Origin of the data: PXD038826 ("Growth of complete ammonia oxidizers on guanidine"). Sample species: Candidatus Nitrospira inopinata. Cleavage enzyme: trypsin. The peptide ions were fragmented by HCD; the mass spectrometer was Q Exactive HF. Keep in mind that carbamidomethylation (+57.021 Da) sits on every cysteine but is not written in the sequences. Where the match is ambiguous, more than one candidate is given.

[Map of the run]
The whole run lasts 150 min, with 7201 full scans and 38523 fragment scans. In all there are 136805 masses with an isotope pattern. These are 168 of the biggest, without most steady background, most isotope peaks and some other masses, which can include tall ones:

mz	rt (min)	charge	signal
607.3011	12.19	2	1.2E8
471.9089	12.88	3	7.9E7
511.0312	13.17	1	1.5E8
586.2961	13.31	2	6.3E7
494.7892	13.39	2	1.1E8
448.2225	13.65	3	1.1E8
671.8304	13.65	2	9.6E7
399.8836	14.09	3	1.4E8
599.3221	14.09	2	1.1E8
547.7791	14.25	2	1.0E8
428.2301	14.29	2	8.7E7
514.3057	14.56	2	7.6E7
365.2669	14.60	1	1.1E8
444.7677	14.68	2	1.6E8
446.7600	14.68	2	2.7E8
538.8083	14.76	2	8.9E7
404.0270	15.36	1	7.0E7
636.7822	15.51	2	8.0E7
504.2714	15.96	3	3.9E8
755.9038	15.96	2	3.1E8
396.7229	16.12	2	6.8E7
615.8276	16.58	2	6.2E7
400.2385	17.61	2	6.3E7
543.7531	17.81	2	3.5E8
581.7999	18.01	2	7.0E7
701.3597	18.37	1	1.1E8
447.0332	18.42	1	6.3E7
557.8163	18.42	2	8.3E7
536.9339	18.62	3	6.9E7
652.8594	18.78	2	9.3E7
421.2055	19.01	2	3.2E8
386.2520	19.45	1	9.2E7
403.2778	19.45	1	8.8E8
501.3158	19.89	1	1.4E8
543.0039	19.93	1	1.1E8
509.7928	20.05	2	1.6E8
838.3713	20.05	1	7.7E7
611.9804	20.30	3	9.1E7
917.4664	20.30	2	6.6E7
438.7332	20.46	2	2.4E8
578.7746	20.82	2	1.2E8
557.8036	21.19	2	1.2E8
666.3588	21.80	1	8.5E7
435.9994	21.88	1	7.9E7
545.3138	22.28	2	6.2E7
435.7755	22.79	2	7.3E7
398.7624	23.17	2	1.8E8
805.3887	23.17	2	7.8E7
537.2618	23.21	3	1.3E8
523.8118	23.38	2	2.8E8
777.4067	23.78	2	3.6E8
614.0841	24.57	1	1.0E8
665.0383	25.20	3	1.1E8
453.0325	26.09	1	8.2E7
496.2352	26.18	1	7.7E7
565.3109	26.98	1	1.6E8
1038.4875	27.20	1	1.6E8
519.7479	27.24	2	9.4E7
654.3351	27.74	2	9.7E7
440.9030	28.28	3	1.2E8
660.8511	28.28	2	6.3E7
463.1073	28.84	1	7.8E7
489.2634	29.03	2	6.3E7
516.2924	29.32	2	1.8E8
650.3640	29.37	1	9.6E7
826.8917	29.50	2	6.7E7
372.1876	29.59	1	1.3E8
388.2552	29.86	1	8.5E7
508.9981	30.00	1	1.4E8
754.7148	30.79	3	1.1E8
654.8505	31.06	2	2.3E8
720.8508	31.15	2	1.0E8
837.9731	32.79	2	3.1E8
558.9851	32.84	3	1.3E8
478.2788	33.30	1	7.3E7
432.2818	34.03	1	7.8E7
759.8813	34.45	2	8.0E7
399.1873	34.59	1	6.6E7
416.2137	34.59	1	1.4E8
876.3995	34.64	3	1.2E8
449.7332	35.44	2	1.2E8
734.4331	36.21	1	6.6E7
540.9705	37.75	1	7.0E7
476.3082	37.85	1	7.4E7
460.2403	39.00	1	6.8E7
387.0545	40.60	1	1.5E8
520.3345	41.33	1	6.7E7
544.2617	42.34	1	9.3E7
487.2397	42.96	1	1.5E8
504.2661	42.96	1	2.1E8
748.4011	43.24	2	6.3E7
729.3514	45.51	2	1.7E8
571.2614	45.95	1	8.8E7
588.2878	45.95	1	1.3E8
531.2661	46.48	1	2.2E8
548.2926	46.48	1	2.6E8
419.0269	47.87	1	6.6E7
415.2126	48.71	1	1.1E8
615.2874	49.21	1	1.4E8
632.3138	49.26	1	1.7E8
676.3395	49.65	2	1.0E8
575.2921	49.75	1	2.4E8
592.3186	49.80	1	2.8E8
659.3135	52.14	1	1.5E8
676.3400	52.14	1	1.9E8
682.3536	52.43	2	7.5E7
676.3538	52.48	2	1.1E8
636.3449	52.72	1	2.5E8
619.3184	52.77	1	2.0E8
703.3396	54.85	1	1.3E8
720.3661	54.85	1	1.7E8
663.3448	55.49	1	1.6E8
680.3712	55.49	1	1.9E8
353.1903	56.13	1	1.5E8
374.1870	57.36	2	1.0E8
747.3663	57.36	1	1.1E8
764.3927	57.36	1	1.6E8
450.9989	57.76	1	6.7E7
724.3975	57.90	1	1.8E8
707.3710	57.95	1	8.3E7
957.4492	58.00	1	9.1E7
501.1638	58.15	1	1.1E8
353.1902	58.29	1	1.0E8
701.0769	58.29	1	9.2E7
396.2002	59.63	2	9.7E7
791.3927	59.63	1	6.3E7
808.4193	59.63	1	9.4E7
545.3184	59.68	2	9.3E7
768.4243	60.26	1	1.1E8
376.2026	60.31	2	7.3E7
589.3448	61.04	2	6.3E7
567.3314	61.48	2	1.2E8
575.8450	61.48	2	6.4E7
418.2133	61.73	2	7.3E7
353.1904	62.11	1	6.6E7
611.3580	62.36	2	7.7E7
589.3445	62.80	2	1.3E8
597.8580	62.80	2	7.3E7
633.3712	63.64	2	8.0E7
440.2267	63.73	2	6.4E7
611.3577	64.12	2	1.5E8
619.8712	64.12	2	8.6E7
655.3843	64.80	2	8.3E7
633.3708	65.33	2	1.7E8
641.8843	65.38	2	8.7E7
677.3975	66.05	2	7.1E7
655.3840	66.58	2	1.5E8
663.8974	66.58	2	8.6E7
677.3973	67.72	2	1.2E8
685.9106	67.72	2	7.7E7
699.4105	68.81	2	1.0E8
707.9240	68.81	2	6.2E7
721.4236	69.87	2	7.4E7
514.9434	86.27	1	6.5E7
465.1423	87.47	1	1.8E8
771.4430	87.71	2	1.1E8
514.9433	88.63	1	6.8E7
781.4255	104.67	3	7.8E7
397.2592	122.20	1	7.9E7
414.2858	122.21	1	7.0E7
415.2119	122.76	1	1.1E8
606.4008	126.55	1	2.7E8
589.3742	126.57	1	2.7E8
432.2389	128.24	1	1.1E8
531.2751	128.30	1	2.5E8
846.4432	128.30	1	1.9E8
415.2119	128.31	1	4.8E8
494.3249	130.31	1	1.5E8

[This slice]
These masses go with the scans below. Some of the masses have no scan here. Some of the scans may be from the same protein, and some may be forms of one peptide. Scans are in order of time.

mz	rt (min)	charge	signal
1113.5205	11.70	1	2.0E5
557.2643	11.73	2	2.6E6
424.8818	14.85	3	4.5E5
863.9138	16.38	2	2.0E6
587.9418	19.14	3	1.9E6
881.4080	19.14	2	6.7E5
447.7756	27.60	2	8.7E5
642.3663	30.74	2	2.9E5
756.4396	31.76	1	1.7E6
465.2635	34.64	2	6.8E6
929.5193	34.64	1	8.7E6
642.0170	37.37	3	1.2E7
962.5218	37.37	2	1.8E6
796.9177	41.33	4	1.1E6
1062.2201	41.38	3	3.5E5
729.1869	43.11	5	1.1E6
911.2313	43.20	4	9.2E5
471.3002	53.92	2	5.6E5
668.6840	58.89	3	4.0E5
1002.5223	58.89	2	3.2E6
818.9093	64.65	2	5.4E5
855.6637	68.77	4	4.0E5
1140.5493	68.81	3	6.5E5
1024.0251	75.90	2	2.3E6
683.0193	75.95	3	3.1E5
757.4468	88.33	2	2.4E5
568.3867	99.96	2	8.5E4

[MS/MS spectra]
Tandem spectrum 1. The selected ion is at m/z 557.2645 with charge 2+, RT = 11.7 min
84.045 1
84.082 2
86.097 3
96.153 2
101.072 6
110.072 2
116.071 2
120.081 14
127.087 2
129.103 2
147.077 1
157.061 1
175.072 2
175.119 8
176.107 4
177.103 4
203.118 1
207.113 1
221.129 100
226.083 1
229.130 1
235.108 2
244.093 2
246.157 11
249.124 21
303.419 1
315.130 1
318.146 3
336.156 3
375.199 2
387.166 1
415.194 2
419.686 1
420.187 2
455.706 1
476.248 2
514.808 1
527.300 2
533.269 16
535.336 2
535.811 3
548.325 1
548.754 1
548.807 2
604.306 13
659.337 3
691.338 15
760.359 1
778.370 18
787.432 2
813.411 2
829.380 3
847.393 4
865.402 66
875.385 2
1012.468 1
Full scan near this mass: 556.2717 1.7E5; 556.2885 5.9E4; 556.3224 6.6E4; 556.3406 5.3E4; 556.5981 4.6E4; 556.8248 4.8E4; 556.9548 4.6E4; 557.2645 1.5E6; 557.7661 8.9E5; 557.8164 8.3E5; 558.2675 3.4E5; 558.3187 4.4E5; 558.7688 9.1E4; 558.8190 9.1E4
Sequences that fit:
#1 TFSSSAGTEAR (99%)
Fragment annotation:
84.05  imm E-H2O
120.08  imm F
147.08  SS-CO internal
157.06  SS-H2O internal
175.07  SS internal
175.12  y1
207.11  FS-CO internal
221.13  a2
229.13  y2-NH3
235.11  FS internal
246.16  y2
249.12  b2
318.15  b3-H2O
336.16  b3
375.20  y3
476.25  y4
533.27  y5
548.75  prec-NH3 2+
604.31  y6
691.34  y7
760.36  y8-H2O
778.37  y8
847.39  y9-H2O
865.40  y9
1012.47  y10

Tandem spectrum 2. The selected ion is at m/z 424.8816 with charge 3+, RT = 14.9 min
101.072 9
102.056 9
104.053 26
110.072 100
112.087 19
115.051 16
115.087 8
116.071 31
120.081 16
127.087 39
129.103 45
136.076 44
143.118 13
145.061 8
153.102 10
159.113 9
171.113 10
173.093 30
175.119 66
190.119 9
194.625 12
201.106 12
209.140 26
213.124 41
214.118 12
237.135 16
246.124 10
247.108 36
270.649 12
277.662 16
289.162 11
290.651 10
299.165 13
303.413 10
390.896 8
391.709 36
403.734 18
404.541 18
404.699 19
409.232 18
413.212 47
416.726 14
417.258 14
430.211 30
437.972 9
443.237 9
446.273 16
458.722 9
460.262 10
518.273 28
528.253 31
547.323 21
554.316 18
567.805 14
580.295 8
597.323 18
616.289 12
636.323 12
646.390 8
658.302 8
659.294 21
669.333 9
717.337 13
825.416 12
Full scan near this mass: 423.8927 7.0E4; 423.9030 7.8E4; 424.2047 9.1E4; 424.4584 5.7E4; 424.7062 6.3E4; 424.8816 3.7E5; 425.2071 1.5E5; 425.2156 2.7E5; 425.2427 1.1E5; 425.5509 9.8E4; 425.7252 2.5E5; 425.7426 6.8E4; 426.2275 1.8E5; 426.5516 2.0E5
Sequences that fit:
#1 QYGVPMHK[Carbamyl]NR (90%)
Fragment annotation:
101.07  a1
104.05  imm M
110.07  imm H
112.09  imm R-NH3
136.08  imm Y
175.12  y1
289.16  y2
290.65  y4-NH3 2+
299.17  y4 2+
404.70  y6-NH3 2+
413.21  y6 2+
430.21  b4-H2O
443.24  y3-NH3
460.26  y3
580.30  y4-NH3
597.32  y4
658.30  b6-H2O
825.42  y6

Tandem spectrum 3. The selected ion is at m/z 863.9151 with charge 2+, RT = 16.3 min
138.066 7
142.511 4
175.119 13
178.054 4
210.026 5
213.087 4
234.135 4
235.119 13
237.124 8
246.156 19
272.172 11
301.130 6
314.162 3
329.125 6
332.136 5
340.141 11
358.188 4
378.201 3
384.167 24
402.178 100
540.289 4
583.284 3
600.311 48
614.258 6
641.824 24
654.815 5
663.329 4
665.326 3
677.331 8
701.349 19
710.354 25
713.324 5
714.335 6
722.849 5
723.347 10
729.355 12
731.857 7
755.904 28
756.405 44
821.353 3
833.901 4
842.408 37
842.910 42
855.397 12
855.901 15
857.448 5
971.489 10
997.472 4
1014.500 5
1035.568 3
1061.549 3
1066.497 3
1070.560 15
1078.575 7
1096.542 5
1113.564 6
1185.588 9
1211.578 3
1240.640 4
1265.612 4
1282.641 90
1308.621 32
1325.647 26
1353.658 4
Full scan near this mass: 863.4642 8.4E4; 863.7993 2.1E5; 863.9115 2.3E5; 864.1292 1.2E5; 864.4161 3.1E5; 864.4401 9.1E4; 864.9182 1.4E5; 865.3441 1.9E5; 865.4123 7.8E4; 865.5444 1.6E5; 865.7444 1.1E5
Sequences that fit:
#1 TYHPDVNK[Carbamyl]EPGAEAR (25%)
Fragment annotation:
175.12  y1
213.09  PD internal
235.12  HP internal
237.12  a2
246.16  y2
301.13  YH internal
384.17  b3-H2O
402.18  b3
583.28  y6-NH3
600.31  y6
614.26  b5
654.82  y12-NH3 2+
663.33  y12 2+
713.32  b6
722.85  y13-H2O 2+
723.35  y13-NH3 2+
729.36  y7
731.86  y13 2+
855.40  prec-NH3 2+
855.90  prec-NH3 2+ M+1
997.47  y9-NH3
1014.50  y9
1096.54  y10-NH3
1113.56  y10
1211.58  y11-NH3
1308.62  y12-NH3
1325.65  y12

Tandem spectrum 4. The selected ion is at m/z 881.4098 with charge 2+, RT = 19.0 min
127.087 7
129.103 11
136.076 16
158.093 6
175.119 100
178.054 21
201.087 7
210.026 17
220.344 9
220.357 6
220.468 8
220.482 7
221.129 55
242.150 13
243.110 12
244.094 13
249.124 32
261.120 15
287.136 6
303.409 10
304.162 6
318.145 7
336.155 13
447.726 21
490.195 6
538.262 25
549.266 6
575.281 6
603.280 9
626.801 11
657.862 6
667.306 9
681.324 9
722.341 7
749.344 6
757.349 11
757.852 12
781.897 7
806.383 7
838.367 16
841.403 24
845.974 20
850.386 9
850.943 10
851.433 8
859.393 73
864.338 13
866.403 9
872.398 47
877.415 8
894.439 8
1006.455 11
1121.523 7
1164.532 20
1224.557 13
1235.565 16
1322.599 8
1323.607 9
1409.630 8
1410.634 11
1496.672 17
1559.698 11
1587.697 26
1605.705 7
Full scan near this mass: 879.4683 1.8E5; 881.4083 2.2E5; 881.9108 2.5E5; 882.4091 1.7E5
Compared with scan 1, the neutral mass is about 648.29 Da heavier. The peaks in common include scan 1's b2, b3 and y1. Shifted by that mass: that scan's y2 to 894.44 (y7 here).
Sequences that fit:
#1 TFSSSAGTEAREAYER (99%)
Fragment annotation:
136.08  imm Y
158.09  y1-NH3
175.12  y1
201.09  EA internal
221.13  a2
249.12  b2
287.14  y2-NH3
304.16  y2
318.15  b3-H2O
336.16  b3
538.26  y4
626.80  y11 2+
667.31  y5
757.35  y14 2+
757.85  y14 2+ M+1
806.38  y6-NH3
872.40  prec-H2O 2+
877.42  y7-NH3
894.44  y7
1006.46  y8-NH3
1164.53  y10-NH3
1224.56  b12
1235.57  y11-NH3
1322.60  y12-NH3
1323.61  y12-NH3 M+1
1409.63  y13-NH3
1410.63  y13-NH3 M+1
1496.67  y14-NH3
1559.70  a15
1587.70  b15

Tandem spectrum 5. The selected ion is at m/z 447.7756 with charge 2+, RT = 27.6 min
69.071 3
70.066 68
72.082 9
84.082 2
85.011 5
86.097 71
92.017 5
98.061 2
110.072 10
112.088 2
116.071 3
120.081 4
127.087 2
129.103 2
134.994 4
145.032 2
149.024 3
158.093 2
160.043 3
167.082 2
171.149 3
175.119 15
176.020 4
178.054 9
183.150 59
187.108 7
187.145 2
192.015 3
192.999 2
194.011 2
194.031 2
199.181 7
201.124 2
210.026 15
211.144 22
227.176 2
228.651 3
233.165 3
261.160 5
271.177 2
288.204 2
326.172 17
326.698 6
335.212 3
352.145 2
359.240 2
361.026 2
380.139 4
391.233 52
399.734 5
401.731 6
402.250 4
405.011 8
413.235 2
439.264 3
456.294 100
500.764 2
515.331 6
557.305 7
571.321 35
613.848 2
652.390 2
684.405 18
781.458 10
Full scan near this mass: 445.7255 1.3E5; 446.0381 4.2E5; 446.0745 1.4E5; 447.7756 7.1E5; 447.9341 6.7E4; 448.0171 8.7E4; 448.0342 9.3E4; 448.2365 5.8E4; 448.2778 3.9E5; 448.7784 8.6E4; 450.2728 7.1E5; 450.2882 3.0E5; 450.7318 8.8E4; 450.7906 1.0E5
Sequences that fit:
#1 IPIDPAIR (99%)
Fragment annotation:
70.07  imm P
86.10  imm L/I
112.09  imm R-NH3
158.09  y1-NH3
175.12  y1
183.15  a2
211.14  b2
228.65  y4 2+
271.18  y2-NH3
288.20  y2
326.17  PID internal
359.24  y3
391.23  y7 2+
456.29  y4
571.32  y5
684.41  y6
781.46  y7

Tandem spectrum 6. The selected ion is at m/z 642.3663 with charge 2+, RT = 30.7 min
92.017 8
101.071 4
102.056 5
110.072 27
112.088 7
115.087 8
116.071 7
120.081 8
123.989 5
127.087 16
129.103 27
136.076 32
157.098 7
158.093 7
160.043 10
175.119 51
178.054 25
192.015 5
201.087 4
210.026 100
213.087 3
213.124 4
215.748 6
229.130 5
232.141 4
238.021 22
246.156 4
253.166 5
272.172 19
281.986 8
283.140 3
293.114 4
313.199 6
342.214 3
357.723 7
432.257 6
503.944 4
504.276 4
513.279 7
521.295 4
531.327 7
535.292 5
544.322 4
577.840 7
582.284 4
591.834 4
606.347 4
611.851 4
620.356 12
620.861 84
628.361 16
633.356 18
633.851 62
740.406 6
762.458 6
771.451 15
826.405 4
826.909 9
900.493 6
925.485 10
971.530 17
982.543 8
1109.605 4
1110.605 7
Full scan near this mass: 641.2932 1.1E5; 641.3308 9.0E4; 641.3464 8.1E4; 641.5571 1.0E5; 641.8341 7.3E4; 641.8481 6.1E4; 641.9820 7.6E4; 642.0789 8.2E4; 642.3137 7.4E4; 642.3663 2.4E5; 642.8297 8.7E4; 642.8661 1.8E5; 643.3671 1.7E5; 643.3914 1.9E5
Sequences that fit:
#1 [Carbamyl]-LRAEGAVGQLAR (85%)
Fragment annotation:
101.07  imm Q
102.06  imm E
112.09  imm R-NH3
129.10  a1
157.10  b1
158.09  y1-NH3
175.12  y1
229.13  y2-NH3
246.16  y2
313.20  b2
342.21  y3-NH3
513.28  b4
544.32  y5
633.36  prec-H2O 2+
633.85  prec-NH3 2+
740.41  b7
771.45  y8
900.49  y9
925.49  b9
971.53  y10
1109.61  b11
1110.61  y11-NH3

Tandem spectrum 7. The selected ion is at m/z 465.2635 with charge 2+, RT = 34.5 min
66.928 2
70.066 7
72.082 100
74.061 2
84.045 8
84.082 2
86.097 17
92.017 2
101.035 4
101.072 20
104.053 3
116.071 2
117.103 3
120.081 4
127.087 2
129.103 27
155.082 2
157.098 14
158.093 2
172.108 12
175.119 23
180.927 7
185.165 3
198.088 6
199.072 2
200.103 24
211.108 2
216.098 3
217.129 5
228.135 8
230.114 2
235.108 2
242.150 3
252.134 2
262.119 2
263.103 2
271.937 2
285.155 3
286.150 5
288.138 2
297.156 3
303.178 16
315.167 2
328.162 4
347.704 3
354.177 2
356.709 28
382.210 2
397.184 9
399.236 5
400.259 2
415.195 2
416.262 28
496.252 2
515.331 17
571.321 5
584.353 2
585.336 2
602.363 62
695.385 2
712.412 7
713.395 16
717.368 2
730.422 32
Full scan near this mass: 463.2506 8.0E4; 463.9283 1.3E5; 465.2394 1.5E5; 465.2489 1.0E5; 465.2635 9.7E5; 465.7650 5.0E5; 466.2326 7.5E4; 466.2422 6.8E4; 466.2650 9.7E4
Sequences that fit:
#1 [Carbamyl]-GVQSVLQR (90%)
Fragment annotation:
72.08  imm V
84.05  imm Q-NH3
86.10  imm L/I
101.04  b1
101.07  imm Q
158.09  y1-NH3
172.11  a2
175.12  y1
198.09  QS-H2O internal
200.10  b2
216.10  QS internal
228.14  VQ internal
242.15  LQ internal
286.15  y2-NH3
297.16  VQS-H2O internal
303.18  y2
315.17  VQS internal
328.16  b3
356.71  y6-H2O 2+
397.18  b4-H2O
399.24  y3-NH3
415.20  b4
416.26  y3
496.25  b5-H2O
515.33  y4
584.35  y5-H2O
585.34  y5-NH3
602.36  y5
712.41  y6-H2O
713.40  y6-NH3
730.42  y6

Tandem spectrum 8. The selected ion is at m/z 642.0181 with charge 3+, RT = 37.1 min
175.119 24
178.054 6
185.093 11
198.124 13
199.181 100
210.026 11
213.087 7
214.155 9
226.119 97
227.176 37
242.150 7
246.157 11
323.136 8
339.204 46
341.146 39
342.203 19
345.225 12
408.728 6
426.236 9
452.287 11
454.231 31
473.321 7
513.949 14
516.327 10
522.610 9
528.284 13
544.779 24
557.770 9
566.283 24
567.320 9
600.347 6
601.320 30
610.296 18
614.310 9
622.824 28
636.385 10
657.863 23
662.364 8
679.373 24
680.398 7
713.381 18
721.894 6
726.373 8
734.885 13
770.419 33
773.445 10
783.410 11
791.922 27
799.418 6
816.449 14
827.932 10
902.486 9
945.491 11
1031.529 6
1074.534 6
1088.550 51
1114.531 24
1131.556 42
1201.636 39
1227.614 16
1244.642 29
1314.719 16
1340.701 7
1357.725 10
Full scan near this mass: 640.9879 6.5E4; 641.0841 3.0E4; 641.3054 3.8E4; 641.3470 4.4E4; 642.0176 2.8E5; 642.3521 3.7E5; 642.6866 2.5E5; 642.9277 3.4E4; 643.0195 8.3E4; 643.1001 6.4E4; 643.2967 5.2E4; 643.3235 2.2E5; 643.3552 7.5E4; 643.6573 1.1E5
Sequences that fit: unassigned

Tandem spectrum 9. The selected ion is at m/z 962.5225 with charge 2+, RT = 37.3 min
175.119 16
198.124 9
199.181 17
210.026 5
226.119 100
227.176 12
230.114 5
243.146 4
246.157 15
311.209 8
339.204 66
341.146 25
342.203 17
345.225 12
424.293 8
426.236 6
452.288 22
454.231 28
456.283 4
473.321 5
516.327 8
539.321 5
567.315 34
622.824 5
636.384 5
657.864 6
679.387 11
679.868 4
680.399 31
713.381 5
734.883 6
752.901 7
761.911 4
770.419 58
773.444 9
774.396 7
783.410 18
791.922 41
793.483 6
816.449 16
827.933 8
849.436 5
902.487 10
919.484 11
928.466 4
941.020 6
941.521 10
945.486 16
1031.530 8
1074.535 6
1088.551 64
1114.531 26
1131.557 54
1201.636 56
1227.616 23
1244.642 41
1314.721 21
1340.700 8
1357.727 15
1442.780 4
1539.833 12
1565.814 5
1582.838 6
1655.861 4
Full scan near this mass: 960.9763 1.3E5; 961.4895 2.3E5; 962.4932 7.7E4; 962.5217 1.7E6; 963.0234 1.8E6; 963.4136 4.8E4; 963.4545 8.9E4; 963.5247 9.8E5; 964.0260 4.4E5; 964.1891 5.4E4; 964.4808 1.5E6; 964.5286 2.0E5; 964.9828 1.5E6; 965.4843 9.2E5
Sequences that fit:
#1 ILDPQIIGEEHYK[Carbamyl]VAR (85%)
Fragment annotation:
175.12  y1
198.12  PQ-CO internal
199.18  a2
226.12  PQ internal
227.18  b2
246.16  y2
339.20  PQI internal
341.15  DPQ internal
342.20  b3
345.23  y3
452.29  PQII internal
454.23  LDPQ internal
516.33  y4
539.32  a5
567.32  b5
622.82  y10 2+
679.39  y5
680.40  b6
734.88  y12-NH3 2+
783.41  y13-NH3 2+
791.92  y13 2+
793.48  b7
816.45  y6
849.44  y14 2+
928.47  y7-NH3
945.49  y7
1074.54  y8
1114.53  y9-NH3
1131.56  y9
1244.64  y10
1340.70  y11-NH3
1357.73  y11
1565.81  y13-NH3
1582.84  y13

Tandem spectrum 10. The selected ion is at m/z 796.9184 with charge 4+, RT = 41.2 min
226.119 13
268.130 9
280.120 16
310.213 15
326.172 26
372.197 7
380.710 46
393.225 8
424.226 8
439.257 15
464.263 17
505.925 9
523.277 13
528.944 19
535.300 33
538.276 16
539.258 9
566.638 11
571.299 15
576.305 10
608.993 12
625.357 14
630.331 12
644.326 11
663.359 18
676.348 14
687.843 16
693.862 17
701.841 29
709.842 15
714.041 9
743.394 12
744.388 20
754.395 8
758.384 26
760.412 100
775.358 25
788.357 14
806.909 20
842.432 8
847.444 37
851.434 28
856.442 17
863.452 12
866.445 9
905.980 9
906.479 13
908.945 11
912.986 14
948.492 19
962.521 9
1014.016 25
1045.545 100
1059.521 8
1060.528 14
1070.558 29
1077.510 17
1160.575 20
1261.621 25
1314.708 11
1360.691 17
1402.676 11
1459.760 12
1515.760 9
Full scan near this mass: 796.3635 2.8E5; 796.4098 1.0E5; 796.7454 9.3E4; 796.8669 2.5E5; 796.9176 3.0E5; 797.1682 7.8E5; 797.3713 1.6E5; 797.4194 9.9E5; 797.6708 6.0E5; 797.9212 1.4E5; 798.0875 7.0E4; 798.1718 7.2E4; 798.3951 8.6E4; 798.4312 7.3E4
Sequences that fit:
#1 IPIDPAIREGGDSGHPIVVTDPTSPQAAAFR (98%)
Fragment annotation:
226.12  PQ internal
310.21  PIV internal
326.17  PID internal
372.20  y7-NH3 2+
380.71  y7 2+
393.23  y3
424.23  y8 2+
439.26  b4
464.26  y4
505.93  b15 3+
523.28  y10 2+
535.30  y5
538.28  b16 3+
608.99  b18 3+
625.36  PIVVTD internal
663.36  y6
714.04  b21 3+
744.39  y29 4+
758.38  b15 2+
760.41  y7
806.91  b16 2+
847.44  y8
863.45  b17 2+
912.99  b18 2+
948.49  y9
962.52  b19 2+
1045.55  y10
1070.56  b21 2+
1160.58  y11
1261.62  y12
1360.69  y13
1459.76  y14
1515.76  b15

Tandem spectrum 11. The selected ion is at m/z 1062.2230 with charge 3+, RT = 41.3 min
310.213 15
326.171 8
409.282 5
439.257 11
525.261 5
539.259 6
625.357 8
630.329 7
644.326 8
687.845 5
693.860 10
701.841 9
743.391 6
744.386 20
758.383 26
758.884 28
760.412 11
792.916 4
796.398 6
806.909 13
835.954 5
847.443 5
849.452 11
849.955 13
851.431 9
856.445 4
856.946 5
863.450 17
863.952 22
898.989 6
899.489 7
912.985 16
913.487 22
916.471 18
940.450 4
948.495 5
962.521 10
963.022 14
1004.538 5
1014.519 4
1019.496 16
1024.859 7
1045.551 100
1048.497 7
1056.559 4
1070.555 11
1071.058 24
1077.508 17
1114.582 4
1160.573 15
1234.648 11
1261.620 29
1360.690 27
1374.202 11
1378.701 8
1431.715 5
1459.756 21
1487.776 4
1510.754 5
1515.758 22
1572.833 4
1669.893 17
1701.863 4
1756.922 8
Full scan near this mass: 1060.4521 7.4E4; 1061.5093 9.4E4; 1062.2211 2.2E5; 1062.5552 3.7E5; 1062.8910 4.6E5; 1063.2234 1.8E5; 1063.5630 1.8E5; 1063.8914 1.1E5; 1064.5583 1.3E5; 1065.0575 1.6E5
Same neutral mass as scan 10, in a different charge state and at about the same time. Recurring here: that scan's y7, y8, y9, y10, y11, y12, y13 and y14.
Sequences that fit:
#1 IPIDPAIREGGDSGHPIVVTDPTSPQAAAFR (90%)
Fragment annotation:
310.21  PIV internal
326.17  PID internal
409.28  PIVV internal
439.26  b4
625.36  PIVVTD internal
743.39  y7-NH3
758.38  b15 2+
758.88  b15 2+ M+1
760.41  y7
806.91  b16 2+
847.44  y8
863.45  b17 2+
863.95  b17 2+ M+1
912.99  b18 2+
913.49  b18 2+ M+1
948.50  y9
962.52  b19 2+
963.02  b19 2+ M+1
1004.54  b20-NH3 2+
1045.55  y10
1070.56  b21 2+
1071.06  b21 2+ M+1
1160.57  y11
1234.65  b12
1261.62  y12
1360.69  y13
1378.70  b14
1459.76  y14
1515.76  b15
1572.83  y15
1669.89  y16

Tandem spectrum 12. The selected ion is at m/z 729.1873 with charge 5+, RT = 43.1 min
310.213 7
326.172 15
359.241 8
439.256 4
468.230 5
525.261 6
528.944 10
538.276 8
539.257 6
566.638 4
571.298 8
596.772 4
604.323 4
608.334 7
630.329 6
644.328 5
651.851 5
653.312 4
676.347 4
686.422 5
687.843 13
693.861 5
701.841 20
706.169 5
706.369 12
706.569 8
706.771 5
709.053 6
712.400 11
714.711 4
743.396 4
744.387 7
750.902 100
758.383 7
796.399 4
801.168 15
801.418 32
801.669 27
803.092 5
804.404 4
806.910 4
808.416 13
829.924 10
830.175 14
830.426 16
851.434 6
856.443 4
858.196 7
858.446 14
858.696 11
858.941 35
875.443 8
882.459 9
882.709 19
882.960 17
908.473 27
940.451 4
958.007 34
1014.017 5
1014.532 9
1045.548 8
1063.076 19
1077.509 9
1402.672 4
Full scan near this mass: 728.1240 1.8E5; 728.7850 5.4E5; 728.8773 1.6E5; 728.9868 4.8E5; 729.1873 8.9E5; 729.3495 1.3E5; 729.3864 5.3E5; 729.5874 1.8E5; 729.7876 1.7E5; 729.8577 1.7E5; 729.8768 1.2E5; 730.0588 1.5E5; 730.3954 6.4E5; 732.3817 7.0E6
Sequences that fit:
#1 IPIDPAIREGGDSGHPIVVTDPTSPQAAAFRDIAR selected as M+2 (90%)
Fragment annotation:
310.21  PIV internal
326.17  PID internal
359.24  y3
439.26  b4
538.28  b16 3+
608.33  y11 2+
651.85  y12 2+
693.86  y13-NH3 2+
706.17  y34 5+
706.37  y34 5+ M+1
706.57  y34 5+ M+2
706.77  y34 5+ M+3
709.05  y20 3+
750.90  y14 2+
758.38  b15 2+
806.91  b16 2+
808.42  y15 2+
858.94  y16 2+
908.47  y17 2+
958.01  y18 2+
1063.08  y20 2+

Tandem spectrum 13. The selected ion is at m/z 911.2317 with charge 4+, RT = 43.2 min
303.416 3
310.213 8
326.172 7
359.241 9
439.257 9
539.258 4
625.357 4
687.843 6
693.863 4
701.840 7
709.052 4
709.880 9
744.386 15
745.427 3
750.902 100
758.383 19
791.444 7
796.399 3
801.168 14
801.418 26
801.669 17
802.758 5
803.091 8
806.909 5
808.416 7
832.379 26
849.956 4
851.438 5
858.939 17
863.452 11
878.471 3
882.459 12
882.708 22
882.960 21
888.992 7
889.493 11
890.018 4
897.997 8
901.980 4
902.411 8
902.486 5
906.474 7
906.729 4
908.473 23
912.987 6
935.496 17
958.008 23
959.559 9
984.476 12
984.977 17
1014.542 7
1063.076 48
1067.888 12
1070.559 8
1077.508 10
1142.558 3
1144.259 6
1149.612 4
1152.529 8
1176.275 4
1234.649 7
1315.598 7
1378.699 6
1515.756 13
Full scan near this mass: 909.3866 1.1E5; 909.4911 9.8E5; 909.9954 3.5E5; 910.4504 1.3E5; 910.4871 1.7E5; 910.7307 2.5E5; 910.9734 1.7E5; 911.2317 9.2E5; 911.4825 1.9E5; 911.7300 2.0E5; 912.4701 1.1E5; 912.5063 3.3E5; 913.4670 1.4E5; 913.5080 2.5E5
Sequences that fit:
#1 IPIDPAIREGGDSGHPIVVTDPTSPQAAAFRDIAR selected as M+2 (90%)
Fragment annotation:
310.21  PIV internal
326.17  PID internal
359.24  y3
439.26  b4
625.36  PIVVTD internal
693.86  y13-NH3 2+
709.05  y20 3+
750.90  y14 2+
758.38  b15 2+
802.76  y23 3+
803.09  y23 3+ M+1
806.91  b16 2+
808.42  y15 2+
858.94  y16 2+
863.45  b17 2+
882.46  y34 4+
882.71  y34 4+ M+1
882.96  y34 4+ M+2
902.49  y8-NH3
906.47  prec-NH3 4+
906.73  prec-NH3 4+ M+1
908.47  y17 2+
912.99  b18 2+
958.01  y18 2+
1014.54  y19 2+
1063.08  y20 2+
1067.89  y31 3+
1070.56  b21 2+
1176.28  y34 3+
1234.65  b12
1378.70  b14
1515.76  b15

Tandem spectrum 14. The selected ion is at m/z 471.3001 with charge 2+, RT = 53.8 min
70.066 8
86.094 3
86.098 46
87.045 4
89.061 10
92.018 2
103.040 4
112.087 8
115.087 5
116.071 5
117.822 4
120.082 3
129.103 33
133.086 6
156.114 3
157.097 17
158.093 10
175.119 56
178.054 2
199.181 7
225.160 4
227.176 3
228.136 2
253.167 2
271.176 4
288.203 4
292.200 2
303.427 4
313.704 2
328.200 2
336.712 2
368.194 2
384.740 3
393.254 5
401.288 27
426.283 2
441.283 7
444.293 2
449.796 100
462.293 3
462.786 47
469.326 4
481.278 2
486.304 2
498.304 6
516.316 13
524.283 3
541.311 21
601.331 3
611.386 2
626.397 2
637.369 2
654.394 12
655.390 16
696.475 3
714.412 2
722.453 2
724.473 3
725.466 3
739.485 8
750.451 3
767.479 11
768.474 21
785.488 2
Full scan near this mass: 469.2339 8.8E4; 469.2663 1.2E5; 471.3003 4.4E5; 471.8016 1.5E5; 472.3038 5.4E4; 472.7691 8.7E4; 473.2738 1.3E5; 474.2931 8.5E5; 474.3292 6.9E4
Sequences that fit:
#1 IGVRDLLR (99%)
Fragment annotation:
86.10  imm L/I
112.09  imm R-NH3
129.10  GV-CO internal
157.10  GV internal
158.09  y1-NH3
175.12  y1
199.18  LL-CO internal
227.18  LL internal
271.18  y2-NH3
288.20  y2
328.20  y5-NH3 2+
336.71  y5 2+
401.29  y3
426.28  b4
462.29  prec-H2O 2+
462.79  prec-NH3 2+
498.30  y4-H2O
516.32  y4
524.28  b5-NH3
541.31  b5
626.40  a6
637.37  b6-NH3
654.39  b6
655.39  y5-NH3
739.49  a7
750.45  b7-NH3
767.48  b7

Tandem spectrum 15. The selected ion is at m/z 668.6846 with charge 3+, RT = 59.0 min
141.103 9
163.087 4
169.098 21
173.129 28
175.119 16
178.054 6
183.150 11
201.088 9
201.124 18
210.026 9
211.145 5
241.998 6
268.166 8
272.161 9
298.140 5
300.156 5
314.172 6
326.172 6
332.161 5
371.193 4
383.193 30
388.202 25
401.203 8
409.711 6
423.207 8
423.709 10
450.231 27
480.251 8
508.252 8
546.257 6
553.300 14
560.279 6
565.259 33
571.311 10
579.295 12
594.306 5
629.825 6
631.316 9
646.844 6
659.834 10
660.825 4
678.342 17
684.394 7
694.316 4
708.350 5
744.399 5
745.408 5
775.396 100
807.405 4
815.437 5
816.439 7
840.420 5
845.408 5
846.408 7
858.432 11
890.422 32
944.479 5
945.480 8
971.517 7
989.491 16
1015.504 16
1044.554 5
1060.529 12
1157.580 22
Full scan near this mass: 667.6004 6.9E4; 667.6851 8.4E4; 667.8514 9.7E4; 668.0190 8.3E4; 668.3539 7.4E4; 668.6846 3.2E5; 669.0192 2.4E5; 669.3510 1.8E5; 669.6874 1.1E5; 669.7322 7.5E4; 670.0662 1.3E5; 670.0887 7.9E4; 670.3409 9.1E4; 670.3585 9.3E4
Sequences that fit:
#1 SLAELGIYPAVDPLDSTSR (99%)
Fragment annotation:
141.10  PA-CO internal
169.10  PA internal
173.13  a2
175.12  y1
183.15  PL-CO internal
201.09  AE internal
201.12  b2
211.15  PL internal
268.17  PAV internal
272.16  b3
300.16  ELG internal
314.17  LAE internal
326.17  DPL internal
332.16  YPA internal
371.19  AELG internal
383.19  b4-H2O
388.20  y7 2+
401.20  b4
450.23  y4
553.30  b6-H2O
565.26  y5
571.31  b6
579.30  y11 2+
660.83  y12 2+
678.34  y6
684.39  b7
775.40  y7
858.43  y16-NH3 2+
890.42  y8
989.49  y9
1060.53  y10
1157.58  y11

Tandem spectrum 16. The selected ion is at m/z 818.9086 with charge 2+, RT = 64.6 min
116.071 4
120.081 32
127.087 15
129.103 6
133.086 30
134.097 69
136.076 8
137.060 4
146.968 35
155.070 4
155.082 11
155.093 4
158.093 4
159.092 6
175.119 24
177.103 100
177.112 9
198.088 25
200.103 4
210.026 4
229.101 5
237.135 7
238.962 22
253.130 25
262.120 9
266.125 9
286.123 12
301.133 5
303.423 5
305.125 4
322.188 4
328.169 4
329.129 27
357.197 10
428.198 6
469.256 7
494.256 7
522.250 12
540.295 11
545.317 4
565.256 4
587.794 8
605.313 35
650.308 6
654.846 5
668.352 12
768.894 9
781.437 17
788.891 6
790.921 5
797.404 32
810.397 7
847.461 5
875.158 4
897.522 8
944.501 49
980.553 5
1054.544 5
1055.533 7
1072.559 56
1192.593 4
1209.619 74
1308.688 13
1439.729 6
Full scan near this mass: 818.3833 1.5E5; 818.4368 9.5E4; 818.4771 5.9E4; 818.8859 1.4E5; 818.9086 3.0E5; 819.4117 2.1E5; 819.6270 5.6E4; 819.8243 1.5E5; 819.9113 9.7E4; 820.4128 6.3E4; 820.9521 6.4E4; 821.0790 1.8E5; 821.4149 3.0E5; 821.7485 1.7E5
Sequences that fit:
#1 [Carbamyl]-GPMVHQYLQAFFR (85%)
Fragment annotation:
120.08  imm F
136.08  imm Y
158.09  y1-NH3
175.12  y1
198.09  b2
200.10  QA internal
229.10  PM internal
237.14  VH internal
266.13  HQ internal
301.13  a3
322.19  y2
328.17  PMV internal
329.13  b3
428.20  b4
469.26  y3
540.30  y4
565.26  b5
605.31  y9 2+
654.85  y10 2+
668.35  y5
768.89  y12 2+
781.44  y6
810.40  prec-NH3 2+
944.50  y7
1055.53  y8-NH3
1072.56  y8
1192.59  y9-NH3
1209.62  y9
1308.69  y10
1439.73  y11

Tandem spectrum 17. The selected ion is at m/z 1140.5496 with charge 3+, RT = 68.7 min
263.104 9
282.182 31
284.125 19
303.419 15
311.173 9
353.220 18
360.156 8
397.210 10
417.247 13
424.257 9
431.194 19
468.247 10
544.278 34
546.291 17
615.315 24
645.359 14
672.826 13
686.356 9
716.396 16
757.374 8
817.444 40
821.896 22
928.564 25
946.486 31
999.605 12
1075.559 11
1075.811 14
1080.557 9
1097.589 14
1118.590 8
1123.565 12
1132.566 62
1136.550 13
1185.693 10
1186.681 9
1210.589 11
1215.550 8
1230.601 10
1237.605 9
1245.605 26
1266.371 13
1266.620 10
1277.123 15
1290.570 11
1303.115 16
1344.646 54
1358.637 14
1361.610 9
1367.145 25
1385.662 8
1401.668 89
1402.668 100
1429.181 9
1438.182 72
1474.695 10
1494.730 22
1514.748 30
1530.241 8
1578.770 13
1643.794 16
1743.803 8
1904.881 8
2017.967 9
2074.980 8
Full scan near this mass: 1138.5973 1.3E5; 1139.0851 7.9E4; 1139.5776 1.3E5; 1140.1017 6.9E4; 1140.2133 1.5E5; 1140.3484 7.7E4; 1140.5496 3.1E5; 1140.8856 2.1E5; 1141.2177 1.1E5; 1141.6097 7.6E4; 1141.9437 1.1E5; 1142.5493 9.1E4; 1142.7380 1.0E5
Sequences that fit:
#1 FDPALAAQDAFRESQQELGPDWETAVELER selected as M+1 (99%)
Fragment annotation:
263.10  b2
282.18  PAL internal
284.13  DPA internal
353.22  PALA internal
360.16  b3
397.21  DPAL internal
417.25  y3
424.26  PALAA internal
431.19  b4
544.28  b5
546.29  y4
615.32  b6
645.36  y5
672.83  y11 2+
686.36  b7
716.40  y6
817.44  y7
946.49  y8
1132.57  y9
1136.55  y19 2+
1245.61  y21 2+
1303.12  y22 2+
1344.65  y11
1358.64  y23-NH3 2+
1367.15  y23 2+
1401.67  y12
1402.67  y24 2+
1429.18  y25-H2O 2+
1438.18  y25 2+
1494.73  y26 2+
1514.75  y13
1530.24  y27 2+
1578.77  y28 2+
1643.79  y14
1904.88  b17
2017.97  b18
2074.98  b19

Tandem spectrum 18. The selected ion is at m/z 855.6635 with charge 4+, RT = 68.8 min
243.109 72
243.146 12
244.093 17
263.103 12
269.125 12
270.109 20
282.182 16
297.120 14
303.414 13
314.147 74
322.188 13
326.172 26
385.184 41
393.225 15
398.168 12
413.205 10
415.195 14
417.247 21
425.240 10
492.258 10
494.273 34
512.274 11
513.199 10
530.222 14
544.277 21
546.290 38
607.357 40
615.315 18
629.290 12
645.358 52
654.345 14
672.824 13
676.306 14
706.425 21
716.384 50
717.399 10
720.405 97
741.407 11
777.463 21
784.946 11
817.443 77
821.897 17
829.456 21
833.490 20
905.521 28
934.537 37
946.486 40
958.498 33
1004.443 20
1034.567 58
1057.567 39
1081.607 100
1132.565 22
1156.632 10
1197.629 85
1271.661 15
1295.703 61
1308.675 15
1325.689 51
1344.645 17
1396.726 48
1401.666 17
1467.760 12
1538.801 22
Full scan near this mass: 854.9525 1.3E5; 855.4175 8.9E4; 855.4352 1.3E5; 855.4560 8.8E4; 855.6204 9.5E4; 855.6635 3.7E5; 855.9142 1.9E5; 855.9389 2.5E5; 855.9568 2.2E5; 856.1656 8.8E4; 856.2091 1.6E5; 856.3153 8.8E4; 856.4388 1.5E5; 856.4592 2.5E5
Sequences that fit:
#1 FDPALAAQDAFRESQQELGPDWETAVELER selected as M+1 (90%)
Fragment annotation:
263.10  b2
270.11  GPD internal
282.18  PAL internal
417.25  y3
544.28  b5
546.29  y4
615.32  b6
645.36  y5
672.82  y11 2+
817.44  y7
946.49  y8
1132.57  y9
1344.65  y11
1401.67  y12

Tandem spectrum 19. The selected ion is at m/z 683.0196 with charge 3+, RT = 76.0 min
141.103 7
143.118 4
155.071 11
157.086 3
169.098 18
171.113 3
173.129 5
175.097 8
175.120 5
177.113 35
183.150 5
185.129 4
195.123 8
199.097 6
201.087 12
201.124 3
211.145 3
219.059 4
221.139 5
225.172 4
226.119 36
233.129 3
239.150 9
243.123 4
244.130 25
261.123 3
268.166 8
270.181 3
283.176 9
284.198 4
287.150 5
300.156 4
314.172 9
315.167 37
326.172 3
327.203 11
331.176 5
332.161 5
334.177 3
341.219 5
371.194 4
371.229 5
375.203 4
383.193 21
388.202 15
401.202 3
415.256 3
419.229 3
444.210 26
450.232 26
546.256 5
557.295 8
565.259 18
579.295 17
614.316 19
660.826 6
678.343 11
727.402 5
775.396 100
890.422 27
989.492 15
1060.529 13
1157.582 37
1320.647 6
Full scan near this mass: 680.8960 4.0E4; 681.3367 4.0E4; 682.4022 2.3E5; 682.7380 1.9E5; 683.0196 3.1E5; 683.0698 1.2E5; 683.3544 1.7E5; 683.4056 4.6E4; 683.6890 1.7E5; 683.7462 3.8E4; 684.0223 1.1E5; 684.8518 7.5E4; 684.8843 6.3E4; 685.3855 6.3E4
Against scan 15, the neutral mass is about 43.00 Da heavier. The peaks in common include scan 15's y7, y7 2+, y8, y9, y10, y11, y11 2+ and y12 2+. Moved by the same mass: scan 15's b2 to 244.13, b3 to 315.17, b4 to 444.21, b6 to 614.32, b7 to 727.40.
Sequences that fit:
#1 [Carbamyl]-SLAELGIYPAVDPLDSTSR (90%)
Fragment annotation:
141.10  PA-CO internal
143.12  LG-CO internal
169.10  PA internal
171.11  LG internal
175.12  y1
183.15  PL-CO internal
185.13  LA internal
201.09  AE internal
211.15  PL internal
226.12  b2-H2O
233.13  YP-CO internal
244.13  b2
261.12  YP internal
268.17  PAV internal
284.20  LGI internal
300.16  ELG internal
314.17  LAE internal
315.17  b3
326.17  DPL internal
332.16  YPA internal
334.18  GIY internal
371.19  AELG internal
383.19  PAVD internal
388.20  y7 2+
444.21  b4
450.23  y4
557.30  b5
565.26  y5
579.30  y11 2+
614.32  b6
660.83  y12 2+
678.34  y6
727.40  b7
775.40  y7
890.42  y8
989.49  y9
1060.53  y10
1157.58  y11
1320.65  y12

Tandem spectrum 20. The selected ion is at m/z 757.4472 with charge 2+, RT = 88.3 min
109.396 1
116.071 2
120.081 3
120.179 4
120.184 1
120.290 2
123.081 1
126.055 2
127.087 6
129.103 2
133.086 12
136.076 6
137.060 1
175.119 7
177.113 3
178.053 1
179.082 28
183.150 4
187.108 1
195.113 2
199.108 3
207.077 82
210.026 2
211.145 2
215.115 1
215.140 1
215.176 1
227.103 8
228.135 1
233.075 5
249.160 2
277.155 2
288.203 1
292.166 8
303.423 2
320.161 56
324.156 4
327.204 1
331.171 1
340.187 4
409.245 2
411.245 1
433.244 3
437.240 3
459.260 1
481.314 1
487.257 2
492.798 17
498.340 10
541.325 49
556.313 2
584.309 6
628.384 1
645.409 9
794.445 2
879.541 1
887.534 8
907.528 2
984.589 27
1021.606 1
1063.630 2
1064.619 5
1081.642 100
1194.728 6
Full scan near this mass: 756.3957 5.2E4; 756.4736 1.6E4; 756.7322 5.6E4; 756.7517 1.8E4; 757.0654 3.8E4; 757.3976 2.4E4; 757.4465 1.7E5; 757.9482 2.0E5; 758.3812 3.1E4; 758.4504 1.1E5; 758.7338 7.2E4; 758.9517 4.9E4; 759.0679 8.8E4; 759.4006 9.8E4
Sequences that fit:
#1 [Carbamyl]-YILPPEIFPILR (90%)
Fragment annotation:
120.08  imm F
136.08  imm Y
175.12  y1
179.08  a1
183.15  LP-CO internal
195.11  PP internal
199.11  PE-CO internal
207.08  b1
211.15  LP internal
227.10  PE internal
288.20  y2
292.17  a2
320.16  b2
324.16  PPE internal
340.19  PEI internal
433.24  b3
437.24  LPPE internal
481.31  y4-NH3
487.26  PEIF internal
492.80  y8 2+
498.34  y4
541.33  y9 2+
584.31  PPEIF internal
628.38  y5-NH3
645.41  y5
887.53  y7
984.59  y8
1063.63  y9-H2O
1064.62  y9-NH3
1081.64  y9
1194.73  y10

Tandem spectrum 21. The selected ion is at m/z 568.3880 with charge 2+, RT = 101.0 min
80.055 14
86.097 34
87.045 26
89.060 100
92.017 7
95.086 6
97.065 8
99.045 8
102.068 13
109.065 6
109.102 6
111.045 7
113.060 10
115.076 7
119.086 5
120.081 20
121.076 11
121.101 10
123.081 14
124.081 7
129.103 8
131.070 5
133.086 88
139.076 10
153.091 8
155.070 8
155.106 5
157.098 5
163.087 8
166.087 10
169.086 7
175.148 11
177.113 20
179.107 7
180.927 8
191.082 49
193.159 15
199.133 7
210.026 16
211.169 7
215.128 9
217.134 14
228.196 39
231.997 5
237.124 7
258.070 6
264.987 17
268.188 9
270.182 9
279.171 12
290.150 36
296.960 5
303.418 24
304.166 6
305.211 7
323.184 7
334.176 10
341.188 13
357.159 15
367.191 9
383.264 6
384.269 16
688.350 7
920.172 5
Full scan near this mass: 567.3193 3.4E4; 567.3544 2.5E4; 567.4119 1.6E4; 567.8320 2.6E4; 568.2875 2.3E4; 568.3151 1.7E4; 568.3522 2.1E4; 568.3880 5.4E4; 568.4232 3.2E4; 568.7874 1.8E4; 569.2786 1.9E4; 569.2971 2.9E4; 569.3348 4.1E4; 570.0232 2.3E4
Sequences that fit: unidentified

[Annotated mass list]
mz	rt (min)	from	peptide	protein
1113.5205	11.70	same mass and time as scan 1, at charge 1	TFSSSAGTEAR	Tetratricopeptide repeat protein (A0A0S4KP97)
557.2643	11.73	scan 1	TFSSSAGTEAR	Tetratricopeptide repeat protein (A0A0S4KP97)
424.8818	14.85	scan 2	QYGVPMHK[Carbamyl]NR	glnEb
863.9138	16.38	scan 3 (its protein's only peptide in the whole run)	TYHPDVNK[Carbamyl]EPGAEAR (only a guess)	cbpA, if the peptide is right (rests on one peptide)
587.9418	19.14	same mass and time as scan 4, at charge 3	TFSSSAGTEAREAYER	Tetratricopeptide repeat protein (A0A0S4KP97)
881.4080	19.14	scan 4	TFSSSAGTEAREAYER	Tetratricopeptide repeat protein (A0A0S4KP97)
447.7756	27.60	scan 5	IPIDPAIR	mrp
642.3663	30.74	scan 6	[Carbamyl]-LRAEGAVGQLAR	glnEb
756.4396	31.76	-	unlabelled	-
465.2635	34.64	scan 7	[Carbamyl]-GVQSVLQR	atpD
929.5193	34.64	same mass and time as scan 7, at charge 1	[Carbamyl]-GVQSVLQR	atpD
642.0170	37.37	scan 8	unlabelled	-
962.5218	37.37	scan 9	ILDPQIIGEEHYK[Carbamyl]VAR	atpD
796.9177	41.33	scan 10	IPIDPAIREGGDSGHPIVVTDPTSPQAAAFR	mrp
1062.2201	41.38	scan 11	IPIDPAIREGGDSGHPIVVTDPTSPQAAAFR	mrp
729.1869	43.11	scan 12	IPIDPAIREGGDSGHPIVVTDPTSPQAAAFRDIAR selected as M+2	mrp
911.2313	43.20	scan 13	IPIDPAIREGGDSGHPIVVTDPTSPQAAAFRDIAR selected as M+2	mrp
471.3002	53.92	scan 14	IGVRDLLR	glnEb
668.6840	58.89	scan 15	SLAELGIYPAVDPLDSTSR	atpD
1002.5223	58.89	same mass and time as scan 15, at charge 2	SLAELGIYPAVDPLDSTSR	atpD
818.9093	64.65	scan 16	[Carbamyl]-GPMVHQYLQAFFR	mrp
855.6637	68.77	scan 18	FDPALAAQDAFRESQQELGPDWETAVELER selected as M+1	Tetratricopeptide repeat protein (A0A0S4KP97)
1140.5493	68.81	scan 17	FDPALAAQDAFRESQQELGPDWETAVELER selected as M+1	Tetratricopeptide repeat protein (A0A0S4KP97)
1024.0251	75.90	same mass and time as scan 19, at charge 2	[Carbamyl]-SLAELGIYPAVDPLDSTSR	atpD
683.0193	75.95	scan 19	[Carbamyl]-SLAELGIYPAVDPLDSTSR	atpD
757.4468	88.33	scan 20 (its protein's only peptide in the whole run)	[Carbamyl]-YILPPEIFPILR	yngB (rests on one peptide)
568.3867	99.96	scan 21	unlabelled	-

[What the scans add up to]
- Scans 1, 4, 17 and 18: 3 peptides of Tetratricopeptide repeat protein (NITINOP_0023, A0A0S4KP97, Candidatus Nitrospira). These scans cover residues 3-48 of its 140 residues.
- Scans 2, 6 and 14: 3 peptides of (Glutamate-ammonia-ligase) adenylyltransferase, subunit B (glnEb, A0A0S4KTV8, Candidatus Nitrospira). These scans cover residues 197-204, 237-246 and 335-346 of its 578 residues.
- Scans 5, 10, 11, 12, 13 and 16: 4 peptides of Iron-sulfur cluster carrier protein (mrp, A0A0S4KV61, Candidatus Nitrospira). These scans cover residues 111-123 and 227-261 of its 291 residues.
- Scans 7, 9, 15 and 19: 3 peptides of ATP synthase subunit beta (atpD, A0A0S4KNY5, Candidatus Nitrospira). These scans cover residues 341-383 of its 480 residues.